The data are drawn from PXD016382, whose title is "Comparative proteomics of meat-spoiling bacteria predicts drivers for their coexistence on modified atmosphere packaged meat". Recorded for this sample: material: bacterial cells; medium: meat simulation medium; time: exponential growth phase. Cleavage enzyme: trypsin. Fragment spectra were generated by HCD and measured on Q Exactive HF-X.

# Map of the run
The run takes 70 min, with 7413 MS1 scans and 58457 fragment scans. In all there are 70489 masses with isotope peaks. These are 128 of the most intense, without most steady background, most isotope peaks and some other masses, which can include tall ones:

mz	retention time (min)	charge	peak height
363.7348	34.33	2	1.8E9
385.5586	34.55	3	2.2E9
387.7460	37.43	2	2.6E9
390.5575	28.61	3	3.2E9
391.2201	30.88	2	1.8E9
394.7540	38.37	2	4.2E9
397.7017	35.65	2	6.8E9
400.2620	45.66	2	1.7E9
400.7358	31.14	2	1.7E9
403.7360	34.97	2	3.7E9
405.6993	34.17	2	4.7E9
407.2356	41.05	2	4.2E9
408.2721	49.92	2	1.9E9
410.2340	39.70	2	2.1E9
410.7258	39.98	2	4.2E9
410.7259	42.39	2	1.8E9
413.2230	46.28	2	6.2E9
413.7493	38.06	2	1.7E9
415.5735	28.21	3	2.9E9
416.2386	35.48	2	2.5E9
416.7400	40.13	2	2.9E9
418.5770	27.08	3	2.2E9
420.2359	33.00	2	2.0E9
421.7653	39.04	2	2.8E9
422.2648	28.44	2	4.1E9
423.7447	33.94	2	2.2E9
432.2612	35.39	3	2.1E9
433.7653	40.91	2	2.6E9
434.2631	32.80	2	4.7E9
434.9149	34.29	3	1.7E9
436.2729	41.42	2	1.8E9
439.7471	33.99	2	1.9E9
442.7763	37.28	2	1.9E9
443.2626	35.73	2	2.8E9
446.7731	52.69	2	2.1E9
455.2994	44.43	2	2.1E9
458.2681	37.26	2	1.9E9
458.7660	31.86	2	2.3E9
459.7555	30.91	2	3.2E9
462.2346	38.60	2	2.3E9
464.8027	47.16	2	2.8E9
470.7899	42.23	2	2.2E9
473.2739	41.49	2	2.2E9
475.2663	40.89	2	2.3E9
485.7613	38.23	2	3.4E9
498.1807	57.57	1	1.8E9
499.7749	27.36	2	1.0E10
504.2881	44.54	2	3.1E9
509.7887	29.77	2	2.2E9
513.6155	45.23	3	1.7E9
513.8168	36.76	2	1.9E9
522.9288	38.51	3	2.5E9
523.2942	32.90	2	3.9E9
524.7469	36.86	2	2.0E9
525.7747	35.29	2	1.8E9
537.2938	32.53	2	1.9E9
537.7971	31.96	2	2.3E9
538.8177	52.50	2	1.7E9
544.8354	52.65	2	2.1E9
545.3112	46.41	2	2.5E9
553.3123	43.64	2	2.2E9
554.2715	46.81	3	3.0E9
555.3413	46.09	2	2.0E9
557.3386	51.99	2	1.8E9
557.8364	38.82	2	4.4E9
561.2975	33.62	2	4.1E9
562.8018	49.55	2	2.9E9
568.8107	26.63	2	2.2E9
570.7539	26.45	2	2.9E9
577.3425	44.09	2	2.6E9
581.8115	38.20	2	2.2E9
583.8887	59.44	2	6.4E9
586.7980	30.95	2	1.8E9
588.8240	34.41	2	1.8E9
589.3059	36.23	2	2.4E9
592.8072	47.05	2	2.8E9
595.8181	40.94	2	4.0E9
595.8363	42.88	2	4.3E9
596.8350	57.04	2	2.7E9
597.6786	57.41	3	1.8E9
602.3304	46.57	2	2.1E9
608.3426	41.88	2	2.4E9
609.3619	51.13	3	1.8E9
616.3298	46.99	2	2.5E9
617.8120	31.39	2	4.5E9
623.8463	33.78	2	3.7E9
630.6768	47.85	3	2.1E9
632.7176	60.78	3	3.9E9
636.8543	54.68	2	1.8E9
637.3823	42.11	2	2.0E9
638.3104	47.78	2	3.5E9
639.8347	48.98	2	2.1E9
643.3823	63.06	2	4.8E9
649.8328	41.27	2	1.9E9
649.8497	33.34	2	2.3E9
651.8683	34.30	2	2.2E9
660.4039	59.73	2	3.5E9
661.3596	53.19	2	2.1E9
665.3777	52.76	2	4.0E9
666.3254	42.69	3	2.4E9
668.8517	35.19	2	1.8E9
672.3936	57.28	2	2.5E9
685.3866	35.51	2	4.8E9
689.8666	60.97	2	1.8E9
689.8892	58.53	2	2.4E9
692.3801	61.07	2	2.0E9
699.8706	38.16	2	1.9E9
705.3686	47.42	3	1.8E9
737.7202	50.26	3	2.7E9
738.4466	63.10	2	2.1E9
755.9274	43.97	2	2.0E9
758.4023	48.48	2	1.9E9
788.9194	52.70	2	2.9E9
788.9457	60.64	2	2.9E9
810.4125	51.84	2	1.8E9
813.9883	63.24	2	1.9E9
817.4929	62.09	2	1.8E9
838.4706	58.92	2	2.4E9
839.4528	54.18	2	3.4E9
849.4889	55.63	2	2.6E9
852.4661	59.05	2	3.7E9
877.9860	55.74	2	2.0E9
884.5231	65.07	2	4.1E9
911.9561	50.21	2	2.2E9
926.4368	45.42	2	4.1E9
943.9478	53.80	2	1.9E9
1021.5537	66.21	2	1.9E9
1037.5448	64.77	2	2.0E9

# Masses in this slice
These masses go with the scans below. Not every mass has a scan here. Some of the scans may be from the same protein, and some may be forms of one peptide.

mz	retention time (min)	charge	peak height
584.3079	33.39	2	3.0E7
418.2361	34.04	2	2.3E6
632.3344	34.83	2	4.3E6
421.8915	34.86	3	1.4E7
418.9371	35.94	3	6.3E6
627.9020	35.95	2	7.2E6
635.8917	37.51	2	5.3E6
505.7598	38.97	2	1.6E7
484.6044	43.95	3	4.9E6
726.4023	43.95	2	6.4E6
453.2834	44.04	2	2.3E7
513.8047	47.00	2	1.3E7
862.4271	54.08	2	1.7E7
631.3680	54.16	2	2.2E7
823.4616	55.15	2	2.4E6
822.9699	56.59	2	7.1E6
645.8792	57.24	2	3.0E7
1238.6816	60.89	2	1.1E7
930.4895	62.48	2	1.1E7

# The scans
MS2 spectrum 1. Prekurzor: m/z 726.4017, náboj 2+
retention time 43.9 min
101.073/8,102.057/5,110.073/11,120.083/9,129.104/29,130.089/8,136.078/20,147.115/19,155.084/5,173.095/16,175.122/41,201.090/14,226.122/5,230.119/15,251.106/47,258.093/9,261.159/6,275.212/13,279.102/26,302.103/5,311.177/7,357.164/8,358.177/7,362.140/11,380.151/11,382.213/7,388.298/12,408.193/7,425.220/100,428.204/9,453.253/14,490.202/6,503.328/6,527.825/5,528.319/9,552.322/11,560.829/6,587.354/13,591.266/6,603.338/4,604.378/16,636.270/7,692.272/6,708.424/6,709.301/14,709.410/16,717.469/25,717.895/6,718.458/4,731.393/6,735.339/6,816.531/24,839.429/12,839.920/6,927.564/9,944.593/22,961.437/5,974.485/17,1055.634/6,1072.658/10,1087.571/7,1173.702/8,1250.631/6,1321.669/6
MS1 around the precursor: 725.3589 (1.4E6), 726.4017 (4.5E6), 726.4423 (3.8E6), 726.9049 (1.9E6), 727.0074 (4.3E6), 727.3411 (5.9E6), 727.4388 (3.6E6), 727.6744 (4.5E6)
Peak assignments: 147.115 [y1+]; 275.212 [y2+]; 388.298 [y3+]; 503.328 [y4+]; 604.378 [y5+]; 816.531 [y7+]; 944.593 [y8+]; 1072.658 [y9+]; 1173.702 [y10+]; 587.354 [y10++]; 279.102 [b2+]; 380.151 [b3+]; 636.270 [b5+]; 735.339 [b6+]; 129.104 [y1-H2O+]; 130.089 [y1-NH3+]; 927.564 [y8-NH3+]; 1055.634 [y9-NH3+]; 527.825 [y9-H2O++]; 528.319 [y9-NH3++]; 362.140 [b3-H2O+]; 490.202 [b4-H2O+]; 251.106 [a2+]; 717.895 [p-NH3++]; 358.177 [internal TQQ]; 101.073 [immonium Q]; 136.078 [immonium Y]
ID: DYTQQVITDIKK [almost certain]
Protein: DNA topoisomerase 3 (topB, A0A1D2K9H7)
Probable co-eluting peptide: AEDGEPC[+57.0215]VAYIGADGAGHYVK, 3+, precursor 727.01. Ions: 201.090 [b2+]; 603.338 [y5+]; 731.393 [y7+]; 974.485 [y10+]; 1087.571 [y11+]; 1250.631 [y12+]; 1321.669 [y13+]

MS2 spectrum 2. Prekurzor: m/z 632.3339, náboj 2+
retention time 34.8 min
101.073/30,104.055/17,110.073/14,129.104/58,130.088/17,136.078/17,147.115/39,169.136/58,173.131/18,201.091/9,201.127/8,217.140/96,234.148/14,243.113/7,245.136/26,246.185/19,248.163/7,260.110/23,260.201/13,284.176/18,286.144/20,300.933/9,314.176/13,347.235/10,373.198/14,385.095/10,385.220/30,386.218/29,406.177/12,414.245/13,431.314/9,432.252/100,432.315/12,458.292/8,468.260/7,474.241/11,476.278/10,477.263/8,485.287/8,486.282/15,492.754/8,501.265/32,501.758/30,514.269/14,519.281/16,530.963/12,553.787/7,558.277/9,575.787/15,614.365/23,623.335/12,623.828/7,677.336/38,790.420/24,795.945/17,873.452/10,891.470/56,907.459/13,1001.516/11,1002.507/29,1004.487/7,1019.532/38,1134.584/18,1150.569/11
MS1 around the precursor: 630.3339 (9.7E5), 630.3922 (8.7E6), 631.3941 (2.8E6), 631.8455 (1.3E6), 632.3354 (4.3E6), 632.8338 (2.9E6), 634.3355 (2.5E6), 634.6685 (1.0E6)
Peak assignments: 147.115 [y1+]; 284.176 [y2+]; 385.220 [y3+]; 514.269 [y4+]; 677.336 [y5+]; 790.420 [y6+]; 891.470 [y7+]; 1019.532 [y8+]; 1150.569 [y9+]; 575.787 [y9++]; 245.136 [b2+]; 373.198 [b3+]; 474.241 [b4+]; 129.104 [y1-H2O+]; 130.088 [y1-NH3+]; 873.452 [y7-H2O+]; 1001.516 [y8-H2O+]; 1002.507 [y8-NH3+]; 501.265 [y8-H2O++]; 501.758 [y8-NH3++]; 217.140 [a2+]; 623.335 [p-H2O++]; 623.828 [p-NH3++]; 260.110 [internal MQ]; 101.073 [immonium Q]; 104.055 [immonium M]; 110.073 [immonium H]; 136.078 [immonium Y]
ID: IMQTLYETHK [almost certain]
Protein: DNA topoisomerase 3 (topB, A0A1D2K9H7)

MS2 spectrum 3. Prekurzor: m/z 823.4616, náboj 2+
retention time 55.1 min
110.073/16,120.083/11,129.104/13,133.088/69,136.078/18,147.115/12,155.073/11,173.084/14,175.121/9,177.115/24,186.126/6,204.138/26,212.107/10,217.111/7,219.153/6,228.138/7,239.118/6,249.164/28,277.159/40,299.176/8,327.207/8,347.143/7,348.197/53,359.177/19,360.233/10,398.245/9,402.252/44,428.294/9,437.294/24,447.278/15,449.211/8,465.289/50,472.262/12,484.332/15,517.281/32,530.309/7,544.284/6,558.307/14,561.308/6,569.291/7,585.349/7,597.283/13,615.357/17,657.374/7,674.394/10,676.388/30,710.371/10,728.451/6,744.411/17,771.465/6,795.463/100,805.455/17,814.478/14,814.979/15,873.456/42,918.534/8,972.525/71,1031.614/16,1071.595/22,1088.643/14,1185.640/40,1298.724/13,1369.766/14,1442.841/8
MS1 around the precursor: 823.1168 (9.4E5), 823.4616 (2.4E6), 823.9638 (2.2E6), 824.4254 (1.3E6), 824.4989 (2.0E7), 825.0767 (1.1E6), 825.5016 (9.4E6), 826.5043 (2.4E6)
Peak assignments: 175.121 [y1+]; 402.252 [y4+]; 517.281 [y5+]; 744.411 [y7+]; 873.456 [y8+]; 972.525 [y9+]; 1071.595 [y10+]; 1185.640 [y11+]; 1298.724 [y12+]; 1369.766 [y13+]; 277.159 [b2+]; 348.197 [b3+]; 674.394 [b6+]; 657.374 [b6-NH3+]; 249.164 [a2+]; 228.138 [internal GGL]; 299.176 [internal ALN]; 327.207 [internal LNV]; 398.245 [internal ALNV]; 136.078 [immonium Y]
ID: LYALNVVEQVN[+0.9840]GGLR [almost certain]
Protein: DNA topoisomerase 3 (topB, A0A1D2K9H7)

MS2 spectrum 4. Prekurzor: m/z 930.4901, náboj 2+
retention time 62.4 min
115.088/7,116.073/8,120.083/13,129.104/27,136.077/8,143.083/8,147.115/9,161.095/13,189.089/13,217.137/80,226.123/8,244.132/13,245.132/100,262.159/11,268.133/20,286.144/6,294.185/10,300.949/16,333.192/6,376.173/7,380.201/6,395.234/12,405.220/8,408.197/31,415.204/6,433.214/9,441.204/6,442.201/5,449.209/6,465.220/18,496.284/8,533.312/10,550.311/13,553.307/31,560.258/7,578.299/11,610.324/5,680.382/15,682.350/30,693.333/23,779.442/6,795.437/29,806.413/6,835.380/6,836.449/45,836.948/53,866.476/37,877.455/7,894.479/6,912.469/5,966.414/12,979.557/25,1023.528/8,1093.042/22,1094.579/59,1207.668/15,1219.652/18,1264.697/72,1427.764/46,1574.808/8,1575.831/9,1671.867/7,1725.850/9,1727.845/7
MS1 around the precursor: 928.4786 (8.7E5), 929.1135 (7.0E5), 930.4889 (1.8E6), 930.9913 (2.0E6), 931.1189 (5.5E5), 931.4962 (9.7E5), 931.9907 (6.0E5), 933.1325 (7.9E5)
Peak assignments: 147.115 [y1+]; 294.185 [y2+]; 395.234 [y3+]; 496.284 [y4+]; 553.307 [y5+]; 682.350 [y6+]; 795.437 [y7+]; 866.476 [y8+]; 979.557 [y9+]; 1094.579 [y10+]; 1207.668 [y11+]; 1264.697 [y12+]; 1427.764 [y13+]; 1671.867 [y15+]; 836.449 [y15++]; 189.089 [b2+]; 286.144 [b3+]; 433.214 [b4+]; 129.104 [y1-H2O+]; 268.133 [b3-H2O+]; 415.204 [b4-H2O+]; 161.095 [a2+]; 405.220 [a4+]; 217.137 [internal PF-CO]; 245.132 [internal PF]; 408.197 [internal PFY]; 449.209 [internal YGLD]; 465.220 [internal PFYG]; 693.333 [internal PFYGLD]; 120.083 [immonium F]; 136.077 [immonium Y]; 836.948 [y15++ iso1]
ID: STPFYGLDLAIEGTTFK [almost certain]
Protein: DNA topoisomerase 3 (topB, A0A1D2K9H7)

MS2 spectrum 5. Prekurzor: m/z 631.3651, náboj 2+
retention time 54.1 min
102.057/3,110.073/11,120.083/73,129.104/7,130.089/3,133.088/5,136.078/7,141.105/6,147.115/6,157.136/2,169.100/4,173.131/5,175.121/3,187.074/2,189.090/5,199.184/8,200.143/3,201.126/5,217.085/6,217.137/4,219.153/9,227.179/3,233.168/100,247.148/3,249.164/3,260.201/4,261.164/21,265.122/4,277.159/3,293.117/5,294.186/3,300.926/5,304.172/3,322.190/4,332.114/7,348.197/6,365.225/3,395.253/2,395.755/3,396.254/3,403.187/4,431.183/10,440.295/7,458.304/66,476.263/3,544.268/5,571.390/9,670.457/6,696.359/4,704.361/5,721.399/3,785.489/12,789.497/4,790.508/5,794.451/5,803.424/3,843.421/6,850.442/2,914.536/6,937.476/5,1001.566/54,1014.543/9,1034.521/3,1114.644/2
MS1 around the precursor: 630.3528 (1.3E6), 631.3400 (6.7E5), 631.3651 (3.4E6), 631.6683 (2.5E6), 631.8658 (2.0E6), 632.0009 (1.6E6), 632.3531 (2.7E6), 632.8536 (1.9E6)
Peak assignments: no ion series assigned
ID: no confident match

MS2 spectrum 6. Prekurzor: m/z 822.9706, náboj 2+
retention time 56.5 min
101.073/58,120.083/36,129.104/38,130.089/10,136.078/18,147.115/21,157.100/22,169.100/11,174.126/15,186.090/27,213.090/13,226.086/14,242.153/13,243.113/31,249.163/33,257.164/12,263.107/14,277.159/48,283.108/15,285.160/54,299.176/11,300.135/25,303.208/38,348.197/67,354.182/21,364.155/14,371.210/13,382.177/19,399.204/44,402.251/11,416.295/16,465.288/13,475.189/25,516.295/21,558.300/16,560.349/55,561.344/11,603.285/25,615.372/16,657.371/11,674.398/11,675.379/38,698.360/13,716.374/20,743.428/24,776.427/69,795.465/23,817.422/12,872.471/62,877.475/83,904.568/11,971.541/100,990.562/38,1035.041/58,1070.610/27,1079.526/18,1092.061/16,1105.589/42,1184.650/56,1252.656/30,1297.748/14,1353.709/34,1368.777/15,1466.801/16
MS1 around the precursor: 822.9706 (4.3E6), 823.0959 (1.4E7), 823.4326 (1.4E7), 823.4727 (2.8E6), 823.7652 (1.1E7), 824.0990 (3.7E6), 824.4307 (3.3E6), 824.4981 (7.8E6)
Relative to scan 3, this peptide measures about 0.98 Da lighter. Recurring here: that scan's b2+, b3+, b6+ and y4+. Shifted by that mass: that scan's y5+ to 516.295, y7+ to 743.428, y8+ to 872.471, y9+ to 971.541, y10+ to 1070.610.
Peak assignments: 402.251 [y4+]; 516.295 [y5+]; 615.372 [y6+]; 743.428 [y7+]; 872.471 [y8+]; 971.541 [y9+]; 1070.610 [y10+]; 1184.650 [y11+]; 1297.748 [y12+]; 1368.777 [y13+]; 277.159 [b2+]; 348.197 [b3+]; 674.398 [b6+]; 558.300 [b5-NH3+]; 657.371 [b6-NH3+]; 249.163 [a2+]; 299.176 [internal ALN]; 399.204 [internal QVNG]; 101.073 [immonium Q]; 136.078 [immonium Y]
ID: LYALNVVEQVNGGLR [almost certain]
Protein: DNA topoisomerase 3 (topB, A0A1D2K9H7)

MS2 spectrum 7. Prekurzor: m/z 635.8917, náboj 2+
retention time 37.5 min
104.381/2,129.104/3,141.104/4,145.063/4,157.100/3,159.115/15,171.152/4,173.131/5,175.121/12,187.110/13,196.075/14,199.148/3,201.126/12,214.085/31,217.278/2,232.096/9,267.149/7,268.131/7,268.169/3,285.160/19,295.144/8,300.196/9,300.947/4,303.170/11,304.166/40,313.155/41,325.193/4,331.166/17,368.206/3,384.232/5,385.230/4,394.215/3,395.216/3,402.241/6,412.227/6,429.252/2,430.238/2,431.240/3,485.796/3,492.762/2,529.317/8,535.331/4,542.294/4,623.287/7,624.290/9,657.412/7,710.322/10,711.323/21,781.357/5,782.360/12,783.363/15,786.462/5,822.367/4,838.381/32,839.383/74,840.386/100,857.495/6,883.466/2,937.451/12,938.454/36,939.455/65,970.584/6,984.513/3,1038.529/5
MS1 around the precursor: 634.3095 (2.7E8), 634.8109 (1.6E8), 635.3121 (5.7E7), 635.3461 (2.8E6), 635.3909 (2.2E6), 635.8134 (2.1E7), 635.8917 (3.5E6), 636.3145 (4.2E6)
Peak assignments: 175.121 [y1+]; 529.317 [y5+]; 657.412 [y6+]; 786.462 [y7+]; 857.495 [y8+]; 429.252 [y8++]; 970.584 [y9+]; 485.796 [y9++]; 535.331 [y10++]; 201.126 [b2+]; 300.196 [b3+]; 173.131 [a2+]
ID: SLVLAEKPSVAR via the M+1 peak [highly likely]
Protein: DNA topoisomerase 3 (topB, A0A1D2K9H7)

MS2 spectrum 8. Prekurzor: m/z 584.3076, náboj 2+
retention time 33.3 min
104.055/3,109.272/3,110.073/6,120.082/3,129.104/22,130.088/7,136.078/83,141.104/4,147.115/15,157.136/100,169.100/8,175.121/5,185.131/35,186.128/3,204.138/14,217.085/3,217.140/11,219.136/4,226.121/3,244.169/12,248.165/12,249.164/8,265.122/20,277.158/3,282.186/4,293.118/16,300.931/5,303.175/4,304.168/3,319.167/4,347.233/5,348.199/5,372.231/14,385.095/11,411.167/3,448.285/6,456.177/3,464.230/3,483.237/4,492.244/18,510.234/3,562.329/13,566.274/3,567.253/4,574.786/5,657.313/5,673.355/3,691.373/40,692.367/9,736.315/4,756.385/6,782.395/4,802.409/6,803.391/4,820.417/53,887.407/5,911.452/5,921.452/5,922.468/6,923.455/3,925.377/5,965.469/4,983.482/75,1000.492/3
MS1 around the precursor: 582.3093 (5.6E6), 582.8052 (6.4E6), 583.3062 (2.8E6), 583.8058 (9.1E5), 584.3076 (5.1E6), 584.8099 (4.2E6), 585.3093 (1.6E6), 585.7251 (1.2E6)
Peak assignments: 147.115 [y1+]; 248.165 [y2+]; 347.233 [y3+]; 448.285 [y4+]; 562.329 [y5+]; 691.373 [y6+]; 820.417 [y7+]; 983.482 [y8+]; 492.244 [y8++]; 185.131 [b2+]; 348.199 [b3+]; 129.104 [y1-H2O+]; 130.088 [y1-NH3+]; 673.355 [y6-H2O+]; 802.409 [y7-H2O+]; 803.391 [y7-NH3+]; 965.469 [y8-H2O+]; 483.237 [y8-H2O++]; 157.136 [a2+]; 249.164 [internal LY-CO]; 265.122 [internal YE-CO]; 277.158 [internal LY]; 293.118 [internal YE]; 136.078 [immonium Y]
ID: ALYEENTVTK [almost certain]
Protein: DNA topoisomerase 3 (topB, A0A1D2K9H7)

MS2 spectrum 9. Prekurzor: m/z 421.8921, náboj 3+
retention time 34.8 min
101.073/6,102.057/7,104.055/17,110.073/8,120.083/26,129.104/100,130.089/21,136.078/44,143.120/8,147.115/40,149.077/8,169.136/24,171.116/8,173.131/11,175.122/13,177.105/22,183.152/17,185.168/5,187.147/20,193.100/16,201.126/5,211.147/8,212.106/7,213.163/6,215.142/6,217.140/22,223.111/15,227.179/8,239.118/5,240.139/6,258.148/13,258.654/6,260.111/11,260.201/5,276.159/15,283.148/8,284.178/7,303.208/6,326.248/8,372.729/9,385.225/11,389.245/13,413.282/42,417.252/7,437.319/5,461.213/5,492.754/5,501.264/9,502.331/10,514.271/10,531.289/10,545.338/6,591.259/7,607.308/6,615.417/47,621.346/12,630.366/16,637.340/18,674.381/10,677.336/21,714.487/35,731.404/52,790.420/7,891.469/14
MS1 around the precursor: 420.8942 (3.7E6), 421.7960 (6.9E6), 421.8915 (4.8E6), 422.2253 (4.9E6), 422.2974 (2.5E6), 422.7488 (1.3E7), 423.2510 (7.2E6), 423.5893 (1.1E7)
Same neutral mass as scan 2, in a different charge state and at about the same time. The peaks in common include scan 2's y1+, y2+, y3+, y4+, y5+, y6+ and y7+.
Peak assignments: 147.115 [y1+]; 284.178 [y2+]; 385.225 [y3+]; 514.271 [y4+]; 677.336 [y5+]; 790.420 [y6+]; 891.469 [y7+]; 129.104 [y1-H2O+]; 130.089 [y1-NH3+]; 501.264 [y8-H2O++]; 217.140 [a2+]; 101.073 [immonium Q]; 102.057 [immonium E]; 104.055 [immonium M]; 110.073 [immonium H]; 136.078 [immonium Y]
ID: IMQTLYETHK [almost certain]
Protein: DNA topoisomerase 3 (topB, A0A1D2K9H7)
Probable co-eluting peptide: KVLLIEK, 2+, precursor 421.80. Ions: 276.159 [y2+]; 389.245 [y3+]; 502.331 [y4+]; 615.417 [y5+]; 714.487 [y6+]

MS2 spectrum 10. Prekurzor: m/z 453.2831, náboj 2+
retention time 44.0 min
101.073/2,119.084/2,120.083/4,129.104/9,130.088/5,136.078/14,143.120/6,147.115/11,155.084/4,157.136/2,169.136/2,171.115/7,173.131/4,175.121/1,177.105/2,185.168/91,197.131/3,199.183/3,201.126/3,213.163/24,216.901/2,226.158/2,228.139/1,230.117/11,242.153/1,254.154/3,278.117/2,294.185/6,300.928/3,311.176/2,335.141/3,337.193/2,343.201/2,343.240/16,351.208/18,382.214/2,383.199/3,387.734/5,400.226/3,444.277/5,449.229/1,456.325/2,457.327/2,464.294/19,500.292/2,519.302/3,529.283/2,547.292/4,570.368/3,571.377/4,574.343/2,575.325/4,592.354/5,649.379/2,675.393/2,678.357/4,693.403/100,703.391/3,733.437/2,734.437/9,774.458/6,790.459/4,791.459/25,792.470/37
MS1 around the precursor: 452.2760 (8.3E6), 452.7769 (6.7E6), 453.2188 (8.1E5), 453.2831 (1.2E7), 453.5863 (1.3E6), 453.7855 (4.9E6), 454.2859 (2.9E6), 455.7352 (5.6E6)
Peak assignments: 147.115 [y1+]; 294.185 [y2+]; 351.208 [y3+]; 464.294 [y4+]; 592.354 [y5+]; 693.403 [y6+]; 792.470 [y7+]; 213.163 [b2+]; 129.104 [y1-H2O+]; 130.088 [y1-NH3+]; 575.325 [y5-NH3+]; 675.393 [y6-H2O+]; 774.458 [y7-H2O+]; 387.734 [y7-H2O++]; 185.168 [a2+]; 444.277 [p-H2O++]; 143.120 [internal LG-CO]; 171.115 [internal LG]; 173.131 [internal VT-CO]; 201.126 [internal VT]; 230.117 [internal TQ]; 242.153 [internal QL]; 343.201 [internal TQL]; 400.226 [internal TQLG]; 101.073 [immonium Q]; 120.083 [immonium F]
ID: IVTQLGFK [almost certain]
Protein: DNA topoisomerase 3 (topB, A0A1D2K9H7)

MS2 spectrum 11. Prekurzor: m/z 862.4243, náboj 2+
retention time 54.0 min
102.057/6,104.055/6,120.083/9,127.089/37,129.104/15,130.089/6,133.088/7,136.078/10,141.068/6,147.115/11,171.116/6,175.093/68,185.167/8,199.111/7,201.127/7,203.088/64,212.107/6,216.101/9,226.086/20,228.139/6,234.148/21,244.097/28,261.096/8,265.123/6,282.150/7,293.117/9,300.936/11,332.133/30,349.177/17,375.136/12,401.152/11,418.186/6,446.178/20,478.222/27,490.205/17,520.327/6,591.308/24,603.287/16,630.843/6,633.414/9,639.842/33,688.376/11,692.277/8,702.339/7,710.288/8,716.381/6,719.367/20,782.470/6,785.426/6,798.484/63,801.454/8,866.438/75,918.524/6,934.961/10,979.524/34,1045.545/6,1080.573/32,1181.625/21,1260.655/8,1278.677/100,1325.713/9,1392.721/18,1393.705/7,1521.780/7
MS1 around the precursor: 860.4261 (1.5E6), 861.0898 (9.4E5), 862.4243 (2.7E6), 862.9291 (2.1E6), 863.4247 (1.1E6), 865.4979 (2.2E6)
Peak assignments: 147.115 [y1+]; 234.148 [y2+]; 349.177 [y3+]; 478.222 [y4+]; 591.308 [y5+]; 719.367 [y6+]; 866.438 [y7+]; 979.524 [y8+]; 1080.573 [y9+]; 1181.625 [y10+]; 1278.677 [y11+]; 639.842 [y11++]; 1392.721 [y12+]; 203.088 [b2+]; 332.133 [b3+]; 446.178 [b4+]; 129.104 [y1-H2O+]; 130.089 [y1-NH3+]; 702.339 [y6-NH3+]; 1260.655 [y11-H2O+]; 630.843 [y11-H2O++]; 175.093 [a2+]; 171.116 [internal PT-CO]; 199.111 [internal PT]; 212.107 [internal NP]; 216.101 [internal EN-CO]; 226.086 [internal EN-H2O]; 244.097 [internal EN]; 261.096 [internal ME]; 375.136 [internal MEN]; 688.376 [internal PTTIFQ]; 102.057 [immonium E]; 104.055 [immonium M]; 120.083 [immonium F]
ID: AMENPTTIFQIEDSK [almost certain]
Protein: DNA topoisomerase 3 (topB, A0A1D2K9H7)

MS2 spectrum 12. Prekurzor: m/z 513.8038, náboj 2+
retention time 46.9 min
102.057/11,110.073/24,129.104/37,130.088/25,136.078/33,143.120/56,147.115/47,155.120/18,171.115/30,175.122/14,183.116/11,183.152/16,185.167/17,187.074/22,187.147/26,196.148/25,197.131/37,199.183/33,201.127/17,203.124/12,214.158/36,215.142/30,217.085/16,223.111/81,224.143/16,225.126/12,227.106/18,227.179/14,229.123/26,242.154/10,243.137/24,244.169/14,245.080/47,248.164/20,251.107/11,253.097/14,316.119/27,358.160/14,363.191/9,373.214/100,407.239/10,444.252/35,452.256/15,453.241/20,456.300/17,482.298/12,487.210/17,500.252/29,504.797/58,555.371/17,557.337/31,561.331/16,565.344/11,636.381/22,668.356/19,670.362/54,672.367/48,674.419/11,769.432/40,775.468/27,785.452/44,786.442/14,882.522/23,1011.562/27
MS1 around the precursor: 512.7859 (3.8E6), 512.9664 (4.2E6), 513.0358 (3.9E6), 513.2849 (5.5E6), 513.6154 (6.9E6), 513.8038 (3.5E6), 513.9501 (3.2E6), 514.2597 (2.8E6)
Peak assignments: 147.115 [y1+]; 373.214 [y3+]; 444.252 [y4+]; 557.337 [y5+]; 672.367 [y6+]; 785.452 [y7+]; 242.154 [b2+]; 129.104 [y1-H2O+]; 130.088 [y1-NH3+]; 224.143 [b2-H2O+]; 225.126 [b2-NH3+]; 452.256 [b4-H2O+]; 453.241 [b4-NH3+]; 565.344 [b5-H2O+]; 636.381 [b6-H2O+]; 214.158 [a2+]; 504.797 [p-H2O++]; 102.057 [immonium E]
ID: QLLDLAPEK [almost certain]
Protein: DNA topoisomerase 3 (topB, A0A1D2K9H7)

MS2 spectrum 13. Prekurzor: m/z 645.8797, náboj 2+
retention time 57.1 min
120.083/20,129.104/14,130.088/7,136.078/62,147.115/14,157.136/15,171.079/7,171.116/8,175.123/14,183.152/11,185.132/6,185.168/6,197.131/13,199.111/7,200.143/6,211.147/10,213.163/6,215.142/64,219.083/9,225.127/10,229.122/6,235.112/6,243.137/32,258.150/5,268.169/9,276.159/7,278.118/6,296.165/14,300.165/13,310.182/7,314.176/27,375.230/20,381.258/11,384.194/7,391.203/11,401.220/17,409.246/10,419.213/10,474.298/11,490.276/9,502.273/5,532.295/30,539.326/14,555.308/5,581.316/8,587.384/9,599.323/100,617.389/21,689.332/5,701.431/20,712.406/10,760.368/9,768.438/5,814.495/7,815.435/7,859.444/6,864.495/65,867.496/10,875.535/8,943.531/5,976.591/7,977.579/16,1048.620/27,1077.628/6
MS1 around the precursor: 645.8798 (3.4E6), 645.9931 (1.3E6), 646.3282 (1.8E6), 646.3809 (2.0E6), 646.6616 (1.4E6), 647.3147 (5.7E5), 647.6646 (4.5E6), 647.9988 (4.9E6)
Peak assignments: 147.115 [y1+]; 276.159 [y2+]; 375.230 [y3+]; 474.298 [y4+]; 587.384 [y5+]; 701.431 [y6+]; 864.495 [y7+]; 977.579 [y8+]; 1048.620 [y9+]; 243.137 [b2+]; 314.176 [b3+]; 129.104 [y1-H2O+]; 130.088 [y1-NH3+]; 258.150 [y2-H2O+]; 225.127 [b2-H2O+]; 296.165 [b3-H2O+]; 409.246 [b4-H2O+]; 215.142 [a2+]; 157.136 [internal LA-CO]; 185.132 [internal LA]; 185.168 [internal LV-CO]; 213.163 [internal LV]; 278.118 [internal YN]; 391.203 [internal IYN]; 490.276 [internal YNLV]; 136.078 [immonium Y]
ID: ELAIYNLVVEK [almost certain]
Protein: DNA topoisomerase 3 (topB, A0A1D2K9H7)
Probable co-eluting peptide: IDELM[+15.9949]AAVDSYIPTPER, 3+, precursor 645.99. Ions: 175.123 [y1+]; 229.122 [b2+]; 401.220 [y3+]; 599.323 [y5+]; 712.406 [y6+]; 760.368 [b7+]

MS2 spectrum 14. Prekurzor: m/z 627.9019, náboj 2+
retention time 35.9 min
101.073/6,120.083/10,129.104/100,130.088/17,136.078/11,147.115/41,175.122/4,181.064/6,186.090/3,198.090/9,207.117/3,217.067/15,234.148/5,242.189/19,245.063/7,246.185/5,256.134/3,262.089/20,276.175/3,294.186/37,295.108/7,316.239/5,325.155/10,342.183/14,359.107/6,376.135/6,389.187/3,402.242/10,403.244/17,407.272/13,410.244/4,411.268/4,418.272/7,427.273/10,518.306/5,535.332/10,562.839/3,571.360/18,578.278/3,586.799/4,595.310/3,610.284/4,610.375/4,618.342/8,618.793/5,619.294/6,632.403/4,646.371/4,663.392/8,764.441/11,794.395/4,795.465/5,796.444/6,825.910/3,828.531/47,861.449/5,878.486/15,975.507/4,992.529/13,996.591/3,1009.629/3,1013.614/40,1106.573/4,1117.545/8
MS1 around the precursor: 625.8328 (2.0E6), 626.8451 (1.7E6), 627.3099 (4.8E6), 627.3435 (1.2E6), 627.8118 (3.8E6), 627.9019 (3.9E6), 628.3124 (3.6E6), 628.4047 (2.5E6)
Peak assignments: 147.115 [y1+]; 246.185 [y2+]; 418.272 [y4+]; 632.403 [y6+]; 828.531 [y8+]; 1013.614 [y10+]; 571.360 [y11++]; 242.189 [b2+]; 427.273 [b4+]; 129.104 [y1-H2O+]; 130.088 [y1-NH3+]; 996.591 [y10-NH3+]; 410.244 [b4-NH3+]; 411.268 [internal PVTI]; 101.073 [immonium Q]
ID: LKGQPVTITAVK [almost certain]
Protein: DNA topoisomerase 3 (topB, A0A1D2K9H7)
Probable co-eluting peptide: M[+15.9949]NNNTQQLFK, 2+, precursor 627.31. Ions: 262.089 [b2+]; 294.186 [y2+]; 376.135 [b3+]; 407.272 [y3+]; 535.332 [y4+]; 663.392 [y5+]; 764.441 [y6+]; 878.486 [y7+]; 992.529 [y8+]; 1106.573 [y9+]

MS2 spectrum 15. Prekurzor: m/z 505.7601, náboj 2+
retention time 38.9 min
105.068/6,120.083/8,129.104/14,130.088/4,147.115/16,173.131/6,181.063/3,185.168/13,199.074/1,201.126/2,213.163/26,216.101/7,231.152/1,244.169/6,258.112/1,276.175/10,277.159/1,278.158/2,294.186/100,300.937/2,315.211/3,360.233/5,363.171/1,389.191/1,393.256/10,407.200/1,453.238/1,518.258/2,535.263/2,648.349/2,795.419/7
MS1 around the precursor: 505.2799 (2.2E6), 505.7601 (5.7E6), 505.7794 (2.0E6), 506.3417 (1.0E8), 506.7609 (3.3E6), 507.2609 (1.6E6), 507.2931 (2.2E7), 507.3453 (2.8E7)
Peak assignments: 147.115 [y1+]; 278.158 [y2+]; 407.200 [y3+]; 535.263 [y4+]; 648.349 [y5+]; 795.419 [y6+]; 216.101 [b2+]; 363.171 [b3+]; 129.104 [y1-H2O+]; 130.088 [y1-NH3+]; 389.191 [y3-H2O+]; 453.238 [y7-H2O++]; 199.074 [b2-NH3+]; 120.083 [immonium F]
ID: SQFIQEMK [almost certain]
Protein: DNA topoisomerase 3 (topB, A0A1D2K9H7)

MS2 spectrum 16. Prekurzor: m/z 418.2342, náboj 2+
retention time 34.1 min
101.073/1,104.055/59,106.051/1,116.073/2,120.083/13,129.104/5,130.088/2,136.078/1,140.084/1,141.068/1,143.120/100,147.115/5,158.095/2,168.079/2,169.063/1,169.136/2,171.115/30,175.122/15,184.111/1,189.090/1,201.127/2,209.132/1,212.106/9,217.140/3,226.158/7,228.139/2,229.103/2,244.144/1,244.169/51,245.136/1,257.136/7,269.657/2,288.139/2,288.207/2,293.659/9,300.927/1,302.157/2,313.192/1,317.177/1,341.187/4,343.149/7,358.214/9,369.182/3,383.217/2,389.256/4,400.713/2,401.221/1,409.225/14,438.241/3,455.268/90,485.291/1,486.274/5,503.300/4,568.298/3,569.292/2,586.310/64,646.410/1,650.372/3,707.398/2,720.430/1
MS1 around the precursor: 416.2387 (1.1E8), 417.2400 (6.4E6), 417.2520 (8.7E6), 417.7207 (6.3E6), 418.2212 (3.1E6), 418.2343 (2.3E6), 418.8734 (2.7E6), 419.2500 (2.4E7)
Peak assignments: 175.122 [y1+]; 288.207 [y2+]; 389.256 [y3+]; 503.300 [y4+]; 650.372 [y5+]; 707.398 [y6+]; 485.291 [y4-H2O+]; 486.274 [y4-NH3+]; 317.177 [y5-NH3++]; 168.079 [b2-H2O+]; 169.063 [b2-NH3+]; 101.073 [a1+]; 158.095 [a2+]; 409.225 [p-H2O++]; 120.083 [immonium F]
ID: QGFNTLR [highly likely]
Protein: DNA topoisomerase 3 (topB, A0A1D2K9H7)

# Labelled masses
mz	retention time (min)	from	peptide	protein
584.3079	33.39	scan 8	ALYEENTVTK	topB
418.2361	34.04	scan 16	QGFNTLR	topB
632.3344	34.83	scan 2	IMQTLYETHK	topB
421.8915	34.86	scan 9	IMQTLYETHK	topB
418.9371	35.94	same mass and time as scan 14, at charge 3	LKGQPVTITAVK	topB
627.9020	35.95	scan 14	LKGQPVTITAVK	topB
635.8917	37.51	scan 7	SLVLAEKPSVAR via the M+1 peak	topB
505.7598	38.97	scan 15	SQFIQEMK	topB
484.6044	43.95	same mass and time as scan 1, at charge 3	DYTQQVITDIKK	topB
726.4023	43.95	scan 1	DYTQQVITDIKK	topB
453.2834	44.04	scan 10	IVTQLGFK	topB
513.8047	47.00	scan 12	QLLDLAPEK	topB
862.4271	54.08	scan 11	AMENPTTIFQIEDSK	topB
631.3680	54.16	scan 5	unassigned	-
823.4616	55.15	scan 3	LYALNVVEQVN[+0.9840]GGLR	topB
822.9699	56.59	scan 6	LYALNVVEQVNGGLR	topB
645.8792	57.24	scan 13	ELAIYNLVVEK	topB
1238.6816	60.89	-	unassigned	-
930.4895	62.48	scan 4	STPFYGLDLAIEGTTFK	topB

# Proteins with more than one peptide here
- Scans 1, 2, 3, 4, 6, 7, 8, 9, 10, 11, 12, 13, 14, 15 and 16: 13 peptides of DNA topoisomerase 3 (topB, A0A1D2K9H7). These scans cover residues 3-14, 142-148, 211-227, 250-261, 296-305, 383-393, 424-441, 477-491, 515-529, 536-544 and 569-588 of its 721 residues.